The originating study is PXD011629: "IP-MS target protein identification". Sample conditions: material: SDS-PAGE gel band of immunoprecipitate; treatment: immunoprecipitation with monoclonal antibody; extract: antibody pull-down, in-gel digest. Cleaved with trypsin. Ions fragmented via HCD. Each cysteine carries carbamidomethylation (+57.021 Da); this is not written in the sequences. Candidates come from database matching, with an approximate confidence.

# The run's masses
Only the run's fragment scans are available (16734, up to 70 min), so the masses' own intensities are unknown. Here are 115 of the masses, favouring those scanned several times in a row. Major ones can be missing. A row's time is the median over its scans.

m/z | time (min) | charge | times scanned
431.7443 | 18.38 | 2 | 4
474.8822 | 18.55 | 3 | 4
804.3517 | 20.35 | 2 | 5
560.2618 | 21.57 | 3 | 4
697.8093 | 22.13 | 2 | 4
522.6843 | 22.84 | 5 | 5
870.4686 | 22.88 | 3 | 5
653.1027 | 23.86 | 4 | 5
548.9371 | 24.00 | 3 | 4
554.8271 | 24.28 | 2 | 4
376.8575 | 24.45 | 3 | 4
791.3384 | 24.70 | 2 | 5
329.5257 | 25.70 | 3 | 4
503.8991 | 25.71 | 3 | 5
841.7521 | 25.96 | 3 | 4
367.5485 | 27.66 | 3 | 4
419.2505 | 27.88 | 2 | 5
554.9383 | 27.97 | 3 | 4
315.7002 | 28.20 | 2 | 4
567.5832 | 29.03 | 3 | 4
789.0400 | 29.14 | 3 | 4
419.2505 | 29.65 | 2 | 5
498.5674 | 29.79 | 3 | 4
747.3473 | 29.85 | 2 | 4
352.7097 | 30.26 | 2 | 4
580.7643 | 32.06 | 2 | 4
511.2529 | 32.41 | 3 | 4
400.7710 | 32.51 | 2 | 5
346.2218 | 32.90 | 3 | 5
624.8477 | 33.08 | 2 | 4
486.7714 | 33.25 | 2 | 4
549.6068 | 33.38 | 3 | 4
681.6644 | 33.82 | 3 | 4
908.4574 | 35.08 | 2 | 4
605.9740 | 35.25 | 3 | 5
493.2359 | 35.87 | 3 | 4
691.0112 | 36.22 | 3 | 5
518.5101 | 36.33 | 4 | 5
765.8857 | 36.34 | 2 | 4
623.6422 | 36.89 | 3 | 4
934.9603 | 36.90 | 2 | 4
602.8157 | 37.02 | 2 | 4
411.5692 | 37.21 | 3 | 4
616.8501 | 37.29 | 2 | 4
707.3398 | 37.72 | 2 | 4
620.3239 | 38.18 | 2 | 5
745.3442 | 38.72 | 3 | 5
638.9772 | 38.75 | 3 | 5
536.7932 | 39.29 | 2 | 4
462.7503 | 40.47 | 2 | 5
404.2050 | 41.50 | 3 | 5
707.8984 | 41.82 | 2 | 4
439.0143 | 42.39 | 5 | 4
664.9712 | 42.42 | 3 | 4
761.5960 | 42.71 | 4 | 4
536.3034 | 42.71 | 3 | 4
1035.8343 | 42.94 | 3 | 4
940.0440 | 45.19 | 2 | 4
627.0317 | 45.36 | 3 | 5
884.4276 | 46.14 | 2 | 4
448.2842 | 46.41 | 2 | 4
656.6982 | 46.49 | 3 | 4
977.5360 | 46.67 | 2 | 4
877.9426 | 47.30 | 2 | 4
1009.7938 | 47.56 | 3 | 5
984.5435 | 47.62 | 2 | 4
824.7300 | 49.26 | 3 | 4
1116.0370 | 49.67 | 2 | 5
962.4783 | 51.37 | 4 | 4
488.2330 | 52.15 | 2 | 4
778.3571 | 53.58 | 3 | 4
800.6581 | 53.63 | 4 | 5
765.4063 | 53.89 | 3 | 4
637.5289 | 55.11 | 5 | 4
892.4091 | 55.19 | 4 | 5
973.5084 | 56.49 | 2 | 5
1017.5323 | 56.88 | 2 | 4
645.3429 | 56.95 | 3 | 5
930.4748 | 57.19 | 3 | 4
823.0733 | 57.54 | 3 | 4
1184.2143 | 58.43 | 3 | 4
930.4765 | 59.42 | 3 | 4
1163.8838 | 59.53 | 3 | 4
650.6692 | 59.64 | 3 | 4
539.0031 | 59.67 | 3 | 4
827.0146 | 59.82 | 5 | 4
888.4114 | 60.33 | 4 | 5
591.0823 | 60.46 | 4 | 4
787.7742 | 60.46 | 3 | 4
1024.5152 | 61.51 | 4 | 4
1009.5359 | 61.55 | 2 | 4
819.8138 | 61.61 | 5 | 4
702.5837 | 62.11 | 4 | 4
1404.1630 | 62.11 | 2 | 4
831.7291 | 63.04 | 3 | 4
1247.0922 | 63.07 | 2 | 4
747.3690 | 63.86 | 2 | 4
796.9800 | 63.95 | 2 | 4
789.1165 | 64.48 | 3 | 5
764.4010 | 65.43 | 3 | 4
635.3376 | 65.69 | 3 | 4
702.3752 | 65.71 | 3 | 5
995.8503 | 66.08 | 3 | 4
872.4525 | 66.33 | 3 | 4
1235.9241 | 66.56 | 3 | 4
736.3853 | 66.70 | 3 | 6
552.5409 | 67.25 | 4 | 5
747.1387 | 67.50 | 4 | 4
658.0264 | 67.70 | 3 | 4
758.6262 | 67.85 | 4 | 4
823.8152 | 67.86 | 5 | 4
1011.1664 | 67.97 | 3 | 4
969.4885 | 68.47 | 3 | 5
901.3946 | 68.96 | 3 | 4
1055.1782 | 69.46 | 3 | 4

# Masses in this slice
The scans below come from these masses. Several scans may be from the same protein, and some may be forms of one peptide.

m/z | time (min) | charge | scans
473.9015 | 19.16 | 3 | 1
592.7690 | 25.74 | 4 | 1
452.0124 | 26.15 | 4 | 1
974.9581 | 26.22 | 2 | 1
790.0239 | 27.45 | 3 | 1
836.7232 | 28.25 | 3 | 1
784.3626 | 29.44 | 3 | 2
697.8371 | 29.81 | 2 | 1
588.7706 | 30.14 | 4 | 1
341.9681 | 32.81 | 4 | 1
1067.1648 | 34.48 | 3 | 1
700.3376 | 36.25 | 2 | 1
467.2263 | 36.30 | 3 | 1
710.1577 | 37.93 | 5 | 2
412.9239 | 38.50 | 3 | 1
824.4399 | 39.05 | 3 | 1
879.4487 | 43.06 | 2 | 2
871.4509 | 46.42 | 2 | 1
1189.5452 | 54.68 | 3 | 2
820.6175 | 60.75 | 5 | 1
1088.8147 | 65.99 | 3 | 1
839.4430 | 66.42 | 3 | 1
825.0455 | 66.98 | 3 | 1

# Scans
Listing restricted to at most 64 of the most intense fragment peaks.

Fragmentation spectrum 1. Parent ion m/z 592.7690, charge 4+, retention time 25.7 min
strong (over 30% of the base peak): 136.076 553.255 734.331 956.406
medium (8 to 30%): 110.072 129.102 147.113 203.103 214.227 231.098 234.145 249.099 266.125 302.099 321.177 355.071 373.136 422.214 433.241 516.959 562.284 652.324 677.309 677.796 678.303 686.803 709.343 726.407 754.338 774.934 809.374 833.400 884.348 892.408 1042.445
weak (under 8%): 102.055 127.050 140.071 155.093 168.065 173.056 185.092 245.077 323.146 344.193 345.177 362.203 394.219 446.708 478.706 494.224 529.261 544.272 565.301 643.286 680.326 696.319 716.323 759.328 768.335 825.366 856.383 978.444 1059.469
Peak identities: 147.113 [y1 +K], 234.145 [y2 +S], 362.203 [y3 +Q], 433.241 [y4 +A], 562.284 [y5 +E], 677.309 [y6 +D], 734.331 [y7 +G], 833.400 [y8 +V], 266.125 [b2 +HQ], 323.146 [b3 +G], 422.214 [b4 +V], 553.255 [b5 +M], 652.324 [b6 +V], 709.343 [b7 +G], 856.383 [b8 +M(+15.99)], 1042.445 [b10 +GQ(+0.98)], 643.286 [b12(2+) +KD], 686.803 [b13(2+) +S], 768.335 [b14(2+) +Y], 129.102 [y1-H2O], 344.193 [y3-H2O], 345.177 [y3-NH3], 544.272 [y5-H2O], 716.323 [y7-H2O], 978.444 [y9-H2O], 249.099 [b2-NH3], 677.796 [b13-H2O(2+)], 759.328 [b14-H2O(2+)], 394.219 [a4], 173.056 [internal GD], 245.077 [internal DE], 302.099 [internal GDE], 373.136 [internal GDEA], 494.224 [internal KDSY], 102.055 [immonium E], 110.072 [immonium H], 136.076 [immonium Y], 678.303 [b13-H2O(2+)+i]
Sequence: HQGVMVGM(+15.99)GQ(+0.98)KDSYVGDEAQSK
Estimated confidence: good
Lower-ranked matches: -
From: Actin, cytoplasmic 2 (ACTG1, P63261, Homo sapiens) (or a close relative)

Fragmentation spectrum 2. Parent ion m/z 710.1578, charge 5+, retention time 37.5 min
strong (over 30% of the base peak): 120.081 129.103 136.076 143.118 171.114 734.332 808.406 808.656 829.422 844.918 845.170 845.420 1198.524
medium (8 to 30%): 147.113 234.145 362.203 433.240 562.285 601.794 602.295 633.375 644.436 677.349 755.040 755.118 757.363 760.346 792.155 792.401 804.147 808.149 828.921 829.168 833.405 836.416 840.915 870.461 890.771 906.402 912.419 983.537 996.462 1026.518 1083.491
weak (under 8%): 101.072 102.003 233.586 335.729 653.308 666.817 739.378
Compared with scan 1, the neutral mass is about 1178.71 Da heavier. The peaks in common include that scan's y1, y2, y3, y4, y5, y7 and y8.
Peak identities: 147.113 [y1 +K], 234.145 [y2 +S], 362.203 [y3 +Q], 433.240 [y4 +A], 562.285 [y5 +E], 734.332 [y7 +GD], 833.405 [y8 +V], 996.462 [y9 +Y], 1083.491 [y10 +S], 1198.524 [y11 +D], 171.114 [b2 +AV], 129.103 [y1-H2O], 143.118 [a2], 101.072 [immonium Q], 120.081 [immonium F], 136.076 [immonium Y]
Sequence: AVFPSIVGRPRHQGVM(+15.99)VGMGQKDSYVGDEAQSK
Estimated confidence: tentative
Lower-ranked matches: AVFPSIVGRPRHQGVMVGM(+15.99)GQKDSYVGDEAQSK (speculative)
From: Actin, cytoplasmic 2 (ACTG1, P63261, Homo sapiens) (or a close relative)

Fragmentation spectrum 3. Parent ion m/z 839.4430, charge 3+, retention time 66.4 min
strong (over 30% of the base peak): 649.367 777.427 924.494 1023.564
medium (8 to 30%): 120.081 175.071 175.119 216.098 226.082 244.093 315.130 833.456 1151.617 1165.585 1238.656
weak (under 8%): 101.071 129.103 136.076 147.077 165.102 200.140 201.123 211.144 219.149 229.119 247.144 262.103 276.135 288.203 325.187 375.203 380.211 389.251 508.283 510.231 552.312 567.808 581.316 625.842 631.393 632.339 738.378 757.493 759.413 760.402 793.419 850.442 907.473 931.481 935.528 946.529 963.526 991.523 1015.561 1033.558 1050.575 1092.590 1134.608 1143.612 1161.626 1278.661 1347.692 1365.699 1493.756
Peak identities: 175.119 [y1 +R], 288.203 [y2 +L], 389.251 [y3 +T], 552.312 [y4 +Y], 649.367 [y5 +P], 325.187 [y5(2+)], 777.427 [y6 +Q], 924.494 [y7 +F], 1023.564 [y8 +V], 1151.617 [y9 +Q], 1238.656 [y10 +S], 1092.590 [y19(2+)], 175.071 [b2 +SS], 262.103 [b3 +S], 793.419 [b8], 850.442 [b9 +G], 963.526 [b10 +L], 1165.585 [b12 +SD], 1278.661 [b13 +L], 1365.699 [b14 +S], 1493.756 [b15 +Q], 632.339 [y5-NH3], 759.413 [y6-H2O], 760.402 [y6-NH3], 380.211 [y6-H2O(2+)], 907.473 [y7-NH3], 244.093 [b3-H2O], 315.130 [b4-H2O], 1347.692 [b14-H2O], 738.378 [b15-H2O(2+)], 147.077 [a2], 935.528 [a10], 201.123 [internal LS], 211.144 [internal PL], 216.098 [internal SQ], 219.149 [internal VF-CO], 229.119 [internal DL], 247.144 [internal VF], 276.135 [internal FQ], 375.203 [internal QVF], 631.393 [internal PLIHGL], 101.071 [immonium Q], 120.081 [immonium F], 136.076 [immonium Y]
Sequence: SSSAPLIHGLSDLSQVFQPYTLR
Estimated confidence: firm
Lower-ranked matches: -
From: PABIR family member 2 (PABIR2, Q7Z309, Homo sapiens)

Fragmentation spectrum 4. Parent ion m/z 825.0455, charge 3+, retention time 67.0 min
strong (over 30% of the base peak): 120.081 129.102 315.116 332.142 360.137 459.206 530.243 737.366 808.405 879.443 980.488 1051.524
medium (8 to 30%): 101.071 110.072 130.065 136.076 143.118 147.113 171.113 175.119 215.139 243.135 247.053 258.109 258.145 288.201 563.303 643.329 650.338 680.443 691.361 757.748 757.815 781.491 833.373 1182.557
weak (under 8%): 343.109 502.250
Peak identities: none made
Sequence: unknown

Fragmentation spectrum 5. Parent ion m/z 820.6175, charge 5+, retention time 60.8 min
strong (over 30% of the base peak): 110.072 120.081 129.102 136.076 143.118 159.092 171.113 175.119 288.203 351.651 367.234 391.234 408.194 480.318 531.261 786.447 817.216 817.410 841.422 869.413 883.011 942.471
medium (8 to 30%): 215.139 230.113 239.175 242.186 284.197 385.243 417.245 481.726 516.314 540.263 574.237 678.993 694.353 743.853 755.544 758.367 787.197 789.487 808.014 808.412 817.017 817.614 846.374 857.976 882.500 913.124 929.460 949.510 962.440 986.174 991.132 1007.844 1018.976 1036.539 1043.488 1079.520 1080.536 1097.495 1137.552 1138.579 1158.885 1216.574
Peak identities: 175.119 [y1 +R], 288.203 [y2 +L], 417.245 [y3 +E], 694.353 [y5 +YN], 841.422 [y6 +F], 942.471 [y7 +T], 1079.520 [y8 +H], 540.263 [y8(2+)], 1216.574 [y9 +H], 758.367 [y11(2+) +IW], 678.993 [y15(3+)], 991.132 [y23(3+)], 171.113 [b2 +GI], 284.197 [b3 +L], 385.243 [b4 +T], 789.487 [b7 +LKY], 882.500 [b16(2+)], 531.261 [y8-H2O(2+)], 367.234 [b4-H2O], 480.318 [b5-H2O], 143.118 [a2], 817.017 [precursor-H2O(5+)], 817.216 [precursor-NH3(5+)], 215.139 [internal LT], 242.186 [internal LK], 110.072 [immonium H], 120.081 [immonium F], 136.076 [immonium Y], 159.092 [immonium W], 817.410 [precursor-NH3(5+)+i], 817.614 [precursor-NH3(5+)+2i]
Sequence: GILTLKYPIEHGIITNWDDM(+15.99)EKIWHHTFYNELR
Estimated confidence: good
Lower-ranked matches: -

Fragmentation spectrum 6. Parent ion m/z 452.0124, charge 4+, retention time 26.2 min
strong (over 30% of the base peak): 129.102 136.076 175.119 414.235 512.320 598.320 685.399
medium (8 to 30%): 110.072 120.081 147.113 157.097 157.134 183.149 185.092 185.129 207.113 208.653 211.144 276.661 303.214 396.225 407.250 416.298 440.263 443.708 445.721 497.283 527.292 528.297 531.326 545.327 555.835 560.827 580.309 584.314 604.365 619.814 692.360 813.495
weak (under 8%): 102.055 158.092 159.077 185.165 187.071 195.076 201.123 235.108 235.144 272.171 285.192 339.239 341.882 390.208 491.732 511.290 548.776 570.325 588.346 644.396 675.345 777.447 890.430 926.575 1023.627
Peak identities: 175.119 [y1 +R], 303.214 [y2 +K], 416.298 [y3 +I], 208.653 [y3(2+)], 531.326 [y4 +D], 588.346 [y5 +G], 685.399 [y6 +P], 813.495 [y7 +K], 407.250 [y7(2+)], 926.575 [y8 +I], 1023.627 [y9 +P], 512.320 [y9(2+)], 341.882 [y9(3+)], 555.835 [y10(2+) +S], 604.365 [y11(2+) +P], 285.192 [b3 +KGV], 414.235 [b4 +E], 511.290 [b5 +P], 598.320 [b6 +S], 560.827 [b11(2+)], 158.092 [y1-NH3], 396.225 [b4-H2O], 580.309 [b6-H2O], 570.325 [a6], 129.102 [internal GV-CO], 157.097 [internal GV], 183.149 [internal PI-CO], 185.092 [internal PS], 211.144 [internal PI], 339.239 [internal PIK], 102.055 [immonium E]
Sequence: KGVEPSPSPIKPGDIKR
Estimated confidence: firm
Lower-ranked matches: -
From: Ubiquitin recognition factor in ER-associated degradation protein 1 (UFD1, Q92890, Homo sapiens)

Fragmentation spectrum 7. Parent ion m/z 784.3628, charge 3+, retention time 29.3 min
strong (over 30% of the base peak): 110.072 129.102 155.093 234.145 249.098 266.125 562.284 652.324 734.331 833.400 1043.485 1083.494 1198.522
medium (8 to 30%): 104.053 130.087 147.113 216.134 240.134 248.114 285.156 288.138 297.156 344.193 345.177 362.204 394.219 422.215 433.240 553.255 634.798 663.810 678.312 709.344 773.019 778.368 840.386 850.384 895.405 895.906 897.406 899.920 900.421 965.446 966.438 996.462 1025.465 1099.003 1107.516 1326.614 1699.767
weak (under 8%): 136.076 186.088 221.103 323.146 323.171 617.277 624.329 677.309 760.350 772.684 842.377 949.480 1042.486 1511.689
Relative to scan 1, the neutral mass is about 16.98 Da lighter. The peaks in common include scan 1's y1, y2, y3, y4, y5, y6, y7 and y8. Shifted by that mass, divided by the ion's charge: that scan's b10 to 1025.465, b12(2+) to 634.798, b13(2+) to 678.312.
Peak identities: 147.113 [y1 +K], 234.145 [y2 +S], 362.204 [y3 +Q], 433.240 [y4 +A], 562.284 [y5 +E], 677.309 [y6 +D], 734.331 [y7 +G], 833.400 [y8 +V], 996.462 [y9 +Y], 1083.494 [y10 +S], 1198.522 [y11 +D], 1326.614 [y12 +K], 663.810 [y12(2+)], 1511.689 [y14 +GQ], 1699.767 [y16 +GM], 850.384 [y16(2+)], 899.920 [y17(2+) +V], 965.446 [y18(2+) +M], 1043.485 [y20(2+) +GV], 1107.516 [y21(2+) +Q], 266.125 [b2 +HQ], 323.146 [b3 +G], 422.215 [b4 +V], 553.255 [b5 +M], 652.324 [b6 +V], 709.344 [b7 +G], 840.386 [b8 +M], 897.406 [b9 +G], 1025.465 [b10 +Q], 634.798 [b12(2+) +KD], 678.312 [b13(2+) +S], 895.405 [b17(2+)], 129.102 [y1-H2O], 130.087 [y1-NH3], 216.134 [y2-H2O], 344.193 [y3-H2O], 345.177 [y3-NH3], 1099.003 [y21-NH3(2+)], 248.114 [b2-H2O], 249.098 [b2-NH3], 394.219 [a4], 624.329 [a6], 778.368 [precursor-H2O(3+)], 186.088 [internal QG], 285.156 [internal QGV], 288.138 [internal GVM], 104.053 [immonium M], 110.072 [immonium H], 136.076 [immonium Y], 895.906 [b17(2+)+i], 900.421 [y17(2+)+i]
Sequence: HQGVMVGMGQKDSYVGDEAQSK
Estimated confidence: firm
Lower-ranked matches: -
From: Actin, cytoplasmic 2 (ACTG1, P63261, Homo sapiens) (or a close relative)

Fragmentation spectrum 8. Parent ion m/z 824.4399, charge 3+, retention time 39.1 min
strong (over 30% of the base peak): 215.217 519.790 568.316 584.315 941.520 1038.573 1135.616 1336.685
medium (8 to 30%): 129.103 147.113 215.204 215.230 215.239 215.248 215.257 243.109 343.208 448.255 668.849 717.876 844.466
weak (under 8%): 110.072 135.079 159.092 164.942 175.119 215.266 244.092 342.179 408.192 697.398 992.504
Peak identities: 175.119 [y1 +R], 584.315 [y6], 844.466 [y8 +FL], 941.520 [y9 +P], 1038.573 [y10 +P], 519.790 [y10(2+)], 1135.616 [y11 +P], 568.316 [y11(2+)], 343.208 [b3 +SRV], 697.398 [b6 +PEK], 1336.685 [b13], 668.849 [b13(2+)], 342.179 [internal PPF]
Sequence: SRVPEKPASGPTEPPPFLPPAGSR
Estimated confidence: good
Lower-ranked matches: -
From: Protein phosphatase Slingshot homolog 1 (SSH1, Q8WYL5, Homo sapiens)

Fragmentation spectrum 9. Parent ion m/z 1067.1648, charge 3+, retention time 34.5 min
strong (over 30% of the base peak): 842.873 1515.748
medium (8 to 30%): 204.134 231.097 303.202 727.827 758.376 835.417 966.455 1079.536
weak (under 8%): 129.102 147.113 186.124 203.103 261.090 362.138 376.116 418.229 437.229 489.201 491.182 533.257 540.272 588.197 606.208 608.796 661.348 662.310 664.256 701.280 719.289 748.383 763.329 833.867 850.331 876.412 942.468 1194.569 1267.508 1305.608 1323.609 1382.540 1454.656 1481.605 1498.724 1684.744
Peak identities: 942.468 [y7], 1079.536 [y8 +H], 540.272 [y8(2+)], 608.796 [y9(2+) +H], 1515.748 [y11 +IW], 758.376 [y11(2+)], 1684.744 [b14], 842.873 [b14(2+)], 1498.724 [y11-NH3], 833.867 [b14-H2O(2+)], 437.229 [internal IWH]
Sequence: IEHGIVTNWDDM(+15.99)EKIWHHTFYNELR
Estimated confidence: speculative
Lower-ranked matches: -
From: Actin, cytoplasmic 2 (ACTG1, P63261, Homo sapiens) (or a close relative), if the peptide is right

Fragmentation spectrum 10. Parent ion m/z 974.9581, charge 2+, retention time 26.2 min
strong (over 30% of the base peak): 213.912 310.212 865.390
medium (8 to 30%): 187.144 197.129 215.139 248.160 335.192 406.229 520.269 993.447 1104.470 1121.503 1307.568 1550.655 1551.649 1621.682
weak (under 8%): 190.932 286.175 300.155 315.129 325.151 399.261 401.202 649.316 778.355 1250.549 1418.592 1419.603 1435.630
Peak identities: 248.160 [y2 +TK], 335.192 [y3 +S], 406.229 [y4 +A], 520.269 [y5 +N], 649.316 [y6 +E], 778.355 [y7 +E], 865.390 [y8 +S], 993.447 [y9 +Q], 1121.503 [y10 +Q], 1250.549 [y11 +E], 1307.568 [y12 +G], 1435.630 [y13 +Q], 1550.655 [y14 +D], 1621.682 [y15 +A], 215.139 [b2 +IT], 399.261 [b4 +IA], 1104.470 [y10-NH3], 1418.592 [y13-NH3], 197.129 [b2-H2O], 310.212 [b3-H2O], 187.144 [a2], 286.175 [internal TIA], 300.155 [internal IAD], 315.129 [internal ADQ], 401.202 [internal TIAD], 1419.603 [y13-NH3+i]
Sequence: ITIADQGEQQSEENASTK
Estimated confidence: firm
Lower-ranked matches: -
From: DNA-directed RNA polymerase II subunit GRINL1A (POLR2M, P0CAP2, Homo sapiens)

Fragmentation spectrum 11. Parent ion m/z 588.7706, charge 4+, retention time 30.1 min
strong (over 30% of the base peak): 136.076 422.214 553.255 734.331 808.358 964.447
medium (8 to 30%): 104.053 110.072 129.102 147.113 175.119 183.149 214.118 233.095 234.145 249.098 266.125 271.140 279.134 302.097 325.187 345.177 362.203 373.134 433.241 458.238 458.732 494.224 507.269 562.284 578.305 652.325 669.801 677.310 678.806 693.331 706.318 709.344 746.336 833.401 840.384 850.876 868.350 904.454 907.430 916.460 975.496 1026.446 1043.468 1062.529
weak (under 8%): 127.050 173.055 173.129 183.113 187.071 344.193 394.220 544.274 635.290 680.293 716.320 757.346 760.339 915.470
Relative to scan 7, the neutral mass is about 0.99 Da heavier. Recurring here: that scan's y1, y2, y3, y4, y5, y6, y7 and y8. Shifted by that mass, divided by the ion's charge: scan 7's b10 to 1026.446, b12(2+) to 635.290, b13(2+) to 678.806, y16(2+) to 850.876.
Peak identities: 147.113 [y1 +K], 234.145 [y2 +S], 362.203 [y3 +Q], 433.241 [y4 +A], 562.284 [y5 +E], 677.310 [y6 +D], 734.331 [y7 +G], 833.401 [y8 +V], 850.876 [y16(2+)], 266.125 [b2 +HQ], 422.214 [b4 +GV], 553.255 [b5 +M], 652.325 [b6 +V], 709.344 [b7 +G], 840.384 [b8 +M], 1026.446 [b10 +GQ(+0.98)], 635.290 [b12(2+) +KD], 678.806 [b13(2+) +S], 760.339 [b14(2+) +Y], 129.102 [y1-H2O], 344.193 [y3-H2O], 345.177 [y3-NH3], 544.274 [y5-H2O], 716.320 [y7-H2O], 249.098 [b2-NH3], 669.801 [b13-H2O(2+)], 394.220 [a4], 173.055 [internal GD], 187.071 [internal GQ(+0.98)], 302.097 [internal GDE], 373.134 [internal GDEA], 494.224 [internal KDSY], 104.053 [immonium M], 110.072 [immonium H], 136.076 [immonium Y]
Sequence: HQGVMVGMGQ(+0.98)KDSYVGDEAQSK
Estimated confidence: good
Lower-ranked matches: -
From: Actin, cytoplasmic 2 (ACTG1, P63261, Homo sapiens) (or a close relative)

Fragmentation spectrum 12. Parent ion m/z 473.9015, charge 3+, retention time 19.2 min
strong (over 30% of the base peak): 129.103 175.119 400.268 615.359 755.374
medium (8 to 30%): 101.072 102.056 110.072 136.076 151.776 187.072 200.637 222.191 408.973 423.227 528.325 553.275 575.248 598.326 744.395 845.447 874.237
Peak identities: 175.119 [y1 +R], 400.268 [y3 +PK], 200.637 [y3(2+)], 528.325 [y4 +Q], 615.359 [y5 +S], 744.395 [y6 +E], 845.447 [y7 +T], 423.227 [y7(2+)], 553.275 [y9(2+) +ME], 575.248 [b5], 598.326 [y5-NH3], 187.072 [internal GE], 101.072 [immonium Q], 102.056 [immonium E]
Sequence: KGEMETESQPKR
Estimated confidence: firm
Lower-ranked matches: -
From: PABIR family member 2 (PABIR2, Q7Z309, Homo sapiens)

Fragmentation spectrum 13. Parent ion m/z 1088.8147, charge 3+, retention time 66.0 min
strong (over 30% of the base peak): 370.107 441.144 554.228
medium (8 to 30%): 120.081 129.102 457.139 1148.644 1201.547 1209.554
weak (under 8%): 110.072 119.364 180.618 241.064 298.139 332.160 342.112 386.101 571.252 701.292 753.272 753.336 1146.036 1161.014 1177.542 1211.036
Peak identities: none made
Sequence: not identified

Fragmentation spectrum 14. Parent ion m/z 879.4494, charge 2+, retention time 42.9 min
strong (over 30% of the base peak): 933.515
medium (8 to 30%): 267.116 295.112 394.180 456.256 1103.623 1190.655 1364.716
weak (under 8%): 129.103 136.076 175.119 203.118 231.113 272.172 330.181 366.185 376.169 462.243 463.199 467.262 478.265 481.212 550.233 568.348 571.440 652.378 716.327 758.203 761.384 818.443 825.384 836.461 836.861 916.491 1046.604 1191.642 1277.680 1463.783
Peak identities: 175.119 [y1 +R], 272.172 [y2 +P], 456.256 [y4 +PS], 652.378 [y6 +PV], 836.461 [y8 +PS], 933.515 [y9 +P], 467.262 [y9(2+)], 1046.604 [y10 +L], 1103.623 [y11 +G], 1190.655 [y12 +S], 1277.680 [y13 +S], 1364.716 [y14 +S], 1463.783 [y15 +V], 295.112 [b2 +M(+15.99)F], 394.180 [b3 +V], 481.212 [b4 +S], 825.384 [b8], 916.491 [y9-NH3], 231.113 [b2-CH4SO], 330.181 [b3-CH4SO], 376.169 [b3-H2O], 463.199 [b4-H2O], 550.233 [b5-H2O], 761.384 [b8-CH4SO], 267.116 [a2], 366.185 [a3], 478.265 [internal PPSPV]
Sequence: M(+15.99)FVSSSGLPPSPVPSPR
Estimated confidence: firm
Lower-ranked matches: -
From: PABIR family member 2 (PABIR2, Q7Z309, Homo sapiens)

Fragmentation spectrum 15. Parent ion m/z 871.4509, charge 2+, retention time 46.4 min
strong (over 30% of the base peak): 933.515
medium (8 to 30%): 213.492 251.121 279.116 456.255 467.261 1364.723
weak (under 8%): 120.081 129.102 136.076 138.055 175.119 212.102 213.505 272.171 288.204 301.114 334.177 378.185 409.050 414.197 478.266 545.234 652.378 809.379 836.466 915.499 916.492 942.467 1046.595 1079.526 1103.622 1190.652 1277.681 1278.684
Relative to scan 14, the neutral mass is about 16.00 Da lighter. The peaks in common include scan 14's y8, y9, y9(2+), y10, y11, y12, y13 and y14. Moved by the same mass: scan 14's b2 to 279.116, b3 to 378.185, b8 to 809.379.
Peak identities: 175.119 [y1 +R], 272.171 [y2 +P], 456.255 [y4 +PS], 652.378 [y6 +PV], 836.466 [y8 +PS], 933.515 [y9 +P], 467.261 [y9(2+)], 1046.595 [y10 +L], 1103.622 [y11 +G], 1190.652 [y12 +S], 1277.681 [y13 +S], 1364.723 [y14 +S], 279.116 [b2 +MF], 378.185 [b3 +V], 809.379 [b8], 915.499 [y9-H2O], 916.492 [y9-NH3], 251.121 [a2], 334.177 [internal FVS], 478.266 [internal PPSPV], 120.081 [immonium F], 1278.684 [y13+i]
Sequence: MFVSSSGLPPSPVPSPR
Estimated confidence: firm
Lower-ranked matches: -
From: PABIR family member 2 (PABIR2, Q7Z309, Homo sapiens)

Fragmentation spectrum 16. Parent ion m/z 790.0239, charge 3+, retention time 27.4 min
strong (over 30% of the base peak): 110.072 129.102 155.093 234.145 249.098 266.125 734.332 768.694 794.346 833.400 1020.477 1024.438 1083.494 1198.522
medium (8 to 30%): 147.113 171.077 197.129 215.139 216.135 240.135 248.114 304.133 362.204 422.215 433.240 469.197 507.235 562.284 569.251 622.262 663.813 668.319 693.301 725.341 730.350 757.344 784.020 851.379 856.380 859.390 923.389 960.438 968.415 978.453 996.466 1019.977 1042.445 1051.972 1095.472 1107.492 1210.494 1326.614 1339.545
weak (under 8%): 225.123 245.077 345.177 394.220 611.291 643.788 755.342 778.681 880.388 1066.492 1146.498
Same neutral mass as scan 1, in a different charge state, but 2 min later. A modification may sit on another residue here, which would move the fragments between the two sites. Shared peaks include scan 1's b10, y1, y2, y3, y4, y5, y7 and y8.
Peak identities: 147.113 [y1 +K], 234.145 [y2 +S], 362.204 [y3 +Q], 433.240 [y4 +A], 562.284 [y5 +E], 734.332 [y7 +GD], 833.400 [y8 +V], 996.466 [y9 +Y], 1083.494 [y10 +S], 1198.522 [y11 +D], 1326.614 [y12 +K], 663.813 [y12(2+)], 1051.972 [y20(2+)], 266.125 [b2 +HQ], 422.215 [b4 +GV], 569.251 [b5 +M(+15.99)], 668.319 [b6 +V], 725.341 [b7 +G], 856.380 [b8 +M], 1042.445 [b10 +GQ(+0.98)], 968.415 [b18(2+)], 129.102 [y1-H2O], 216.135 [y2-H2O], 345.177 [y3-NH3], 978.453 [y9-H2O], 1019.977 [y20-CH4SO(2+)], 1107.492 [y21-NH3(2+)], 248.114 [b2-H2O], 249.098 [b2-NH3], 1024.438 [b10-H2O], 394.220 [a4], 768.694 [precursor-CH4SO(3+)], 784.020 [precursor-H2O(3+)], 245.077 [internal DE], 304.133 [internal GVM(+15.99)], 110.072 [immonium H], 1020.477 [y20-CH4SO(2+)+i]
Sequence: HQGVM(+15.99)VGMGQ(+0.98)KDSYVGDEAQSK
Estimated confidence: firm
Lower-ranked matches: -
From: Actin, cytoplasmic 2 (ACTG1, P63261, Homo sapiens) (or a close relative)

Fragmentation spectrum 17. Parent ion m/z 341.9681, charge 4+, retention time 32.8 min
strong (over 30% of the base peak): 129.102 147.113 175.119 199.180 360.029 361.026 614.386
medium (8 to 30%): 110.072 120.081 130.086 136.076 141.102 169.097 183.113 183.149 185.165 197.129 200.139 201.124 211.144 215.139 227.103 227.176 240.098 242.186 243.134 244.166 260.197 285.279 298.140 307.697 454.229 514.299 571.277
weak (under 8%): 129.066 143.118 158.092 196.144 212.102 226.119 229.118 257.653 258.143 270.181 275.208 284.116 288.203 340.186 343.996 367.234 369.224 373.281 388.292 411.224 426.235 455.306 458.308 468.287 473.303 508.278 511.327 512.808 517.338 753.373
Peak identities: 147.113 [y1 +K], 275.208 [y2 +K], 388.292 [y3 +L], 517.338 [y4 +E], 614.386 [y5 +P], 307.697 [y5(2+)], 512.808 [y9(2+)], 129.102 [y1-H2O], 130.086 [y1-NH3], 211.144 [b4-NH3(2+)], 367.234 [b7-H2O(2+)], 185.165 [a2]
Sequence: IVKPAEIPELKK
Estimated confidence: firm
Lower-ranked matches: -
From: Kanadaptin (SLC4A1AP, Q9BWU0, Homo sapiens)

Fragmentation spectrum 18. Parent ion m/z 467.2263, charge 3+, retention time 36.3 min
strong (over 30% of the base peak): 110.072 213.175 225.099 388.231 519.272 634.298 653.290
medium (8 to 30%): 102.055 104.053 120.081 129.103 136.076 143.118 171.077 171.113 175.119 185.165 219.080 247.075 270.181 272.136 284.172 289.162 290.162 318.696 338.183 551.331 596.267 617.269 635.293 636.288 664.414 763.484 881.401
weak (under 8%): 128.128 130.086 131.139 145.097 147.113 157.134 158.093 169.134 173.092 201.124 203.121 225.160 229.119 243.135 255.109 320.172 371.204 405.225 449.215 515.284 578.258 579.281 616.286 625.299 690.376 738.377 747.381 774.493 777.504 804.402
Peak identities: 175.119 [y1 +R], 289.162 [y2 +N], 388.231 [y3 +V], 519.272 [y4 +M], 634.298 [y5 +D], 747.381 [y6 +L], 804.402 [y7 +G], 225.099 [b2 +HS], 338.183 [b3 +L], 596.267 [b5 +EE], 653.290 [b6 +G], 881.401 [b8 +LD], 158.093 [y1-NH3], 272.136 [y2-NH3], 371.204 [y3-NH3], 616.286 [y5-H2O], 617.269 [y5-NH3], 579.281 [y10-H2O(2+)], 320.172 [b3-H2O], 449.215 [b4-H2O], 578.258 [b5-H2O], 625.299 [a6], 201.124 [internal SL], 219.080 [internal DM-CO], 229.119 [internal LD], 243.135 [internal LE], 247.075 [internal DM], 102.055 [immonium E], 104.053 [immonium M], 110.072 [immonium H]
Sequence: HSLEEGLDMVNR
Estimated confidence: firm
Lower-ranked matches: -
From: PABIR family member 2 (PABIR2, Q7Z309, Homo sapiens)
Probably co-isolated: GLVLGPIHK, 2+, precursor 467.30. Ions: 147.113 [y1], 171.113 [b2], 270.181 [b3], 284.172 [y2], 551.331 [y5], 664.414 [y6], 763.484 [y7]

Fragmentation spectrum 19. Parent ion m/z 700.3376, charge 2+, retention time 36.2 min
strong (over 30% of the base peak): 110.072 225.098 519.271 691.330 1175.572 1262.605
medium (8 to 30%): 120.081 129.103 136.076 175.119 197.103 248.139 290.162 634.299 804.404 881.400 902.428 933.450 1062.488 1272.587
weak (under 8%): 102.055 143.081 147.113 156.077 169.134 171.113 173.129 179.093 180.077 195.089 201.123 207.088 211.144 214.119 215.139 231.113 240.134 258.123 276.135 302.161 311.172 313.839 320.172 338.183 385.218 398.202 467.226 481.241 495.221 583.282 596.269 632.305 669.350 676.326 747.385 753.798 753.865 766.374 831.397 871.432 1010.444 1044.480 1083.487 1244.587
The same neutral mass as scan 18, in a different charge state and at about the same time. Shared peaks include that scan's b3, b5, b8, y1, y4, y5, y6 and y7.
Peak identities: 175.119 [y1 +R], 519.271 [y4 +MVN], 634.299 [y5 +D], 747.385 [y6 +L], 804.404 [y7 +G], 933.450 [y8 +E], 1062.488 [y9 +E], 1175.572 [y10 +L], 1262.605 [y11 +S], 225.098 [b2 +HS], 338.183 [b3 +L], 467.226 [b4 +E], 596.269 [b5 +E], 766.374 [b7 +GL], 881.400 [b8 +D], 1044.480 [y9-H2O], 1244.587 [y11-H2O], 207.088 [b2-H2O], 320.172 [b3-H2O], 197.103 [a2], 691.330 [precursor-H2O(2+)], 171.113 [internal GL], 173.129 [internal SL-CO], 201.123 [internal SL], 214.119 [internal VN], 102.055 [immonium E], 110.072 [immonium H]
Sequence: HSLEEGLDMVNR
Estimated confidence: firm
Lower-ranked matches: -
From: PABIR family member 2 (PABIR2, Q7Z309, Homo sapiens)

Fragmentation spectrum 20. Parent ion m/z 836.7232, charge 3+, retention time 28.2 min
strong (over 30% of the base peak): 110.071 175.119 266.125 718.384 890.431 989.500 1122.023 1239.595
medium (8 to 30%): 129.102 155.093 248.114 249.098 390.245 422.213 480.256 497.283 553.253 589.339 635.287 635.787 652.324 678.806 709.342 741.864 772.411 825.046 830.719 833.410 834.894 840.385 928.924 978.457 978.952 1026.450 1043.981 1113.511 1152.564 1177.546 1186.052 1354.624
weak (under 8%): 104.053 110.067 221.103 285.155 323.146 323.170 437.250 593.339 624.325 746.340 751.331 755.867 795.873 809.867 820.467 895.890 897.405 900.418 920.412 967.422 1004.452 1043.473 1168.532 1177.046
Compared with scan 11, the neutral mass is about 156.09 Da heavier. Recurring here: scan 11's b4, b5, b6, b7, b8, b10, b12(2+) and b13(2+). Shifted by that mass: scan 11's y2 to 390.245 (y3 here), y4 to 589.339 (y5 here), y5 to 718.384 (y6 here), y6 to 833.410 (y7 here), y7 to 890.431 (y8 here).
Peak identities: 175.119 [y1 +R], 390.245 [y3 +SK], 589.339 [y5 +AQ], 718.384 [y6 +E], 833.410 [y7 +D], 890.431 [y8 +G], 989.500 [y9 +V], 1152.564 [y10 +Y], 1239.595 [y11 +S], 1354.624 [y12 +D], 741.864 [y13(2+) +K], 834.894 [y15(2+) +GQ(+0.98)], 900.418 [y16(2+) +M], 928.924 [y17(2+) +G], 978.457 [y18(2+) +V], 1043.981 [y19(2+) +M], 1122.023 [y21(2+) +GV], 1186.052 [y22(2+) +Q], 266.125 [b2 +HQ], 323.146 [b3 +G], 422.213 [b4 +V], 553.253 [b5 +M], 652.324 [b6 +V], 709.342 [b7 +G], 840.385 [b8 +M], 897.405 [b9 +G], 1026.450 [b10 +Q(+0.98)], 635.287 [b12(2+) +KD], 678.806 [b13(2+) +S], 809.867 [b15(2+) +YV], 895.890 [b17(2+) +GD], 920.412 [y17-NH3(2+)], 1113.511 [y21-NH3(2+)], 1177.046 [y22-H2O(2+)], 1177.546 [y22-NH3(2+)], 248.114 [b2-H2O], 249.098 [b2-NH3], 751.331 [b14-H2O(2+)], 624.325 [a6], 830.719 [precursor-H2O(3+)], 285.155 [internal QGV], 104.053 [immonium M], 110.071 [immonium H], 635.787 [b12(2+)+i], 978.952 [y18(2+)+i]
Sequence: HQGVMVGMGQ(+0.98)KDSYVGDEAQSKR
Estimated confidence: firm
Lower-ranked matches: -
From: Actin, cytoplasmic 2 (ACTG1, P63261, Homo sapiens) (or a close relative)

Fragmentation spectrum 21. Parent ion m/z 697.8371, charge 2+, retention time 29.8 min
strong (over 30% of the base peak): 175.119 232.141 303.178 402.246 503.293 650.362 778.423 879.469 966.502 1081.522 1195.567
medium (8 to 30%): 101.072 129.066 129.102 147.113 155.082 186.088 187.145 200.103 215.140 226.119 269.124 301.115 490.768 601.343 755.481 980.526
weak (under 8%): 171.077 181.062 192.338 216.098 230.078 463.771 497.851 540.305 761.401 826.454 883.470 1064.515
Peak identities: 175.119 [y1 +R], 232.141 [y2 +G], 303.178 [y3 +A], 402.246 [y4 +V], 503.293 [y5 +T], 650.362 [y6 +F], 778.423 [y7 +Q], 879.469 [y8 +T], 966.502 [y9 +S], 1081.522 [y10 +D], 1195.567 [y11 +N], 129.066 [b2 +GA], 200.103 [b3 +A], 761.401 [y7-NH3], 101.072 [a2], 186.088 [internal AN], 230.078 [internal ND], 301.115 [internal AND]
Sequence: GAANDSTQFTVAGR
Estimated confidence: firm
Lower-ranked matches: -
From: Supervillin (SVIL, O95425, Homo sapiens)

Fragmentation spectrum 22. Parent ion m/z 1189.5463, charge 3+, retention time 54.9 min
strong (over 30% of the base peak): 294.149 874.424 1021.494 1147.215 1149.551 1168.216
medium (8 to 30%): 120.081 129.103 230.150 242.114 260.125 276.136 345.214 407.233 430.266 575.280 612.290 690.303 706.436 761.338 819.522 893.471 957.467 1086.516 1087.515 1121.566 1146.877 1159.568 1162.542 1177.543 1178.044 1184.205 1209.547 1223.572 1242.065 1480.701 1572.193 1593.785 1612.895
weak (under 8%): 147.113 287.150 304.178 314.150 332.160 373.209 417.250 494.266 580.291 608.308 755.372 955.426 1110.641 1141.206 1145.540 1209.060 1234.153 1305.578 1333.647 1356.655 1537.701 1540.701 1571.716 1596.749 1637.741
Peak identities: 147.113 [y1 +K], 294.149 [y2 +M(+15.99)], 407.233 [y3 +I], 494.266 [y4 +S], 608.308 [y5 +N], 755.372 [y6 +F], 957.467 [y8 +TT], 1086.516 [y9 +E], 1223.572 [y10 +H], 612.290 [y10(2+)], 1209.547 [y21(2+)], 304.178 [b2 +FR], 690.303 [b5 +CPE], 761.338 [b6 +A], 874.424 [b7 +L], 1021.494 [b8 +F], 1149.551 [b9 +Q], 575.280 [b9(2+)], 1333.647 [b11 +PS], 1480.701 [b12 +F], 1593.785 [b13 +L], 1305.578 [b22(2+)], 129.103 [y1-H2O], 230.150 [y2-CH4SO], 276.136 [y2-H2O], 430.266 [y4-CH4SO], 893.471 [y8-CH4SO], 1159.568 [y10-CH4SO], 580.291 [y10-CH4SO(2+)], 1177.543 [y21-CH4SO(2+)], 287.150 [b2-NH3], 955.426 [b16-NH3(2+)], 1572.193 [b27-NH3(2+)], 1168.216 [precursor-CH4SO(3+)], 314.150 [internal PSF-H2O], 332.160 [internal PSF], 120.081 [immonium F], 1087.515 [y9+i], 1178.044 [y21-CH4SO(2+)+i]
Sequence: FRCPEALFQPSFLGM(+15.99)ESCGIHETTFNSIM(+15.99)K
Estimated confidence: firm
Lower-ranked matches: -
From: Actin, cytoplasmic 2 (ACTG1, P63261, Homo sapiens) (or a close relative)

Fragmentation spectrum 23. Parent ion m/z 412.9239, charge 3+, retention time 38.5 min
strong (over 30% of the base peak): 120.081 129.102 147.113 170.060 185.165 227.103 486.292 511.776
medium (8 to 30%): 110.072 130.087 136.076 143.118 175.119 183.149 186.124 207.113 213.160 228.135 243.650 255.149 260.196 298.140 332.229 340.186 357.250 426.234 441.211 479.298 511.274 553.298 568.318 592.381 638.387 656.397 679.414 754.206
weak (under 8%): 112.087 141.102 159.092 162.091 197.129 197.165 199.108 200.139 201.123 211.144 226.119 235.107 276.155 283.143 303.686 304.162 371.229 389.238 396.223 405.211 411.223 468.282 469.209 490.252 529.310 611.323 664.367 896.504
Relative to scan 17, this peptide measures about 128.09 Da lighter. The peaks in common include scan 17's y1. Shifted by that mass, divided by the ion's charge: scan 17's y3 to 260.196 (y2 here), y4 to 389.238 (y3 here), y5 to 486.292 (y4 here), y5(2+) to 243.650 (y4(2+) here).
Peak identities: 147.113 [y1 +K], 260.196 [y2 +L], 389.238 [y3 +E], 486.292 [y4 +P], 243.650 [y4(2+)], 896.504 [y8], 213.160 [b2 +IV], 638.387 [b6], 129.102 [y1-H2O], 130.087 [y1-NH3], 371.229 [y3-H2O], 468.282 [y4-H2O], 211.144 [b4-NH3(2+)], 185.165 [a2], 298.140 [internal PAE], 340.186 [internal EIP], 411.223 [internal PAEI], 426.234 [internal KPAE]
Sequence: IVKPAEIPELK
Estimated confidence: firm
Lower-ranked matches: -
From: Kanadaptin (SLC4A1AP, Q9BWU0, Homo sapiens)

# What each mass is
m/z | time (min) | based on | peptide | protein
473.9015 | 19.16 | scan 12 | KGEMETESQPKR | PABIR2
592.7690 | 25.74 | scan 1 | HQGVMVGM(+15.99)GQ(+0.98)KDSYVGDEAQSK | ACTG1 (or a close relative)
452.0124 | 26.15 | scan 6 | KGVEPSPSPIKPGDIKR | UFD1
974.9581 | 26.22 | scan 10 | ITIADQGEQQSEENASTK | POLR2M
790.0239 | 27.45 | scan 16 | HQGVM(+15.99)VGMGQ(+0.98)KDSYVGDEAQSK | ACTG1 (or a close relative)
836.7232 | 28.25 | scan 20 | HQGVMVGMGQ(+0.98)KDSYVGDEAQSKR | ACTG1 (or a close relative)
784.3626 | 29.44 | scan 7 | HQGVMVGMGQKDSYVGDEAQSK | ACTG1 (or a close relative)
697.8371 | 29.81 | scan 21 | GAANDSTQFTVAGR | SVIL
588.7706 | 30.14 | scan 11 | HQGVMVGMGQ(+0.98)KDSYVGDEAQSK | ACTG1 (or a close relative)
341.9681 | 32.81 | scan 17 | IVKPAEIPELKK | SLC4A1AP
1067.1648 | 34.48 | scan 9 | IEHGIVTNWDDM(+15.99)EKIWHHTFYNELR (only a guess) | ACTG1 (or a close relative), if the peptide is right
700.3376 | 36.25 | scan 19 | HSLEEGLDMVNR | PABIR2
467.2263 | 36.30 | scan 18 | HSLEEGLDMVNR | PABIR2
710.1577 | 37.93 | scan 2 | AVFPSIVGRPRHQGVM(+15.99)VGMGQKDSYVGDEAQSK (site uncertain) | ACTG1 (or a close relative)
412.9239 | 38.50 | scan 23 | IVKPAEIPELK | SLC4A1AP
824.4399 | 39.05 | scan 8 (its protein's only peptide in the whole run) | SRVPEKPASGPTEPPPFLPPAGSR | SSH1 (rests on one peptide)
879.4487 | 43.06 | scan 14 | M(+15.99)FVSSSGLPPSPVPSPR | PABIR2
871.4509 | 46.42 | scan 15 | MFVSSSGLPPSPVPSPR | PABIR2
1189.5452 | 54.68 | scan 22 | FRCPEALFQPSFLGM(+15.99)ESCGIHETTFNSIM(+15.99)K | ACTG1 (or a close relative)
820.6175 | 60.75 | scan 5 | GILTLKYPIEHGIITNWDDM(+15.99)EKIWHHTFYNELR | -
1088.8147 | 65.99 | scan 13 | unlabelled | -
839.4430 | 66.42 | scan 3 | SSSAPLIHGLSDLSQVFQPYTLR | PABIR2
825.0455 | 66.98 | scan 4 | unlabelled | -

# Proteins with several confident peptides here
- Scans 1, 2, 7, 11, 16, 20 and 22: 4 peptides of Actin, cytoplasmic 2 (ACTG1, P63261, Homo sapiens). These scans cover residues 29-62 and 255-284 of its 375 residues. Each could also come from a close relative. Scan 9 may belong here too.
- Scans 3, 12, 14, 15, 18 and 19: 4 peptides of PABIR family member 2 (PABIR2, Q7Z309, Homo sapiens). These scans cover residues 23-45, 57-68, 127-143 and 167-178 of its 247 residues.
- Scans 17 and 23: 2 peptides of Kanadaptin (SLC4A1AP, Q9BWU0, Homo sapiens). These scans cover residues 523-534 of its 742 residues.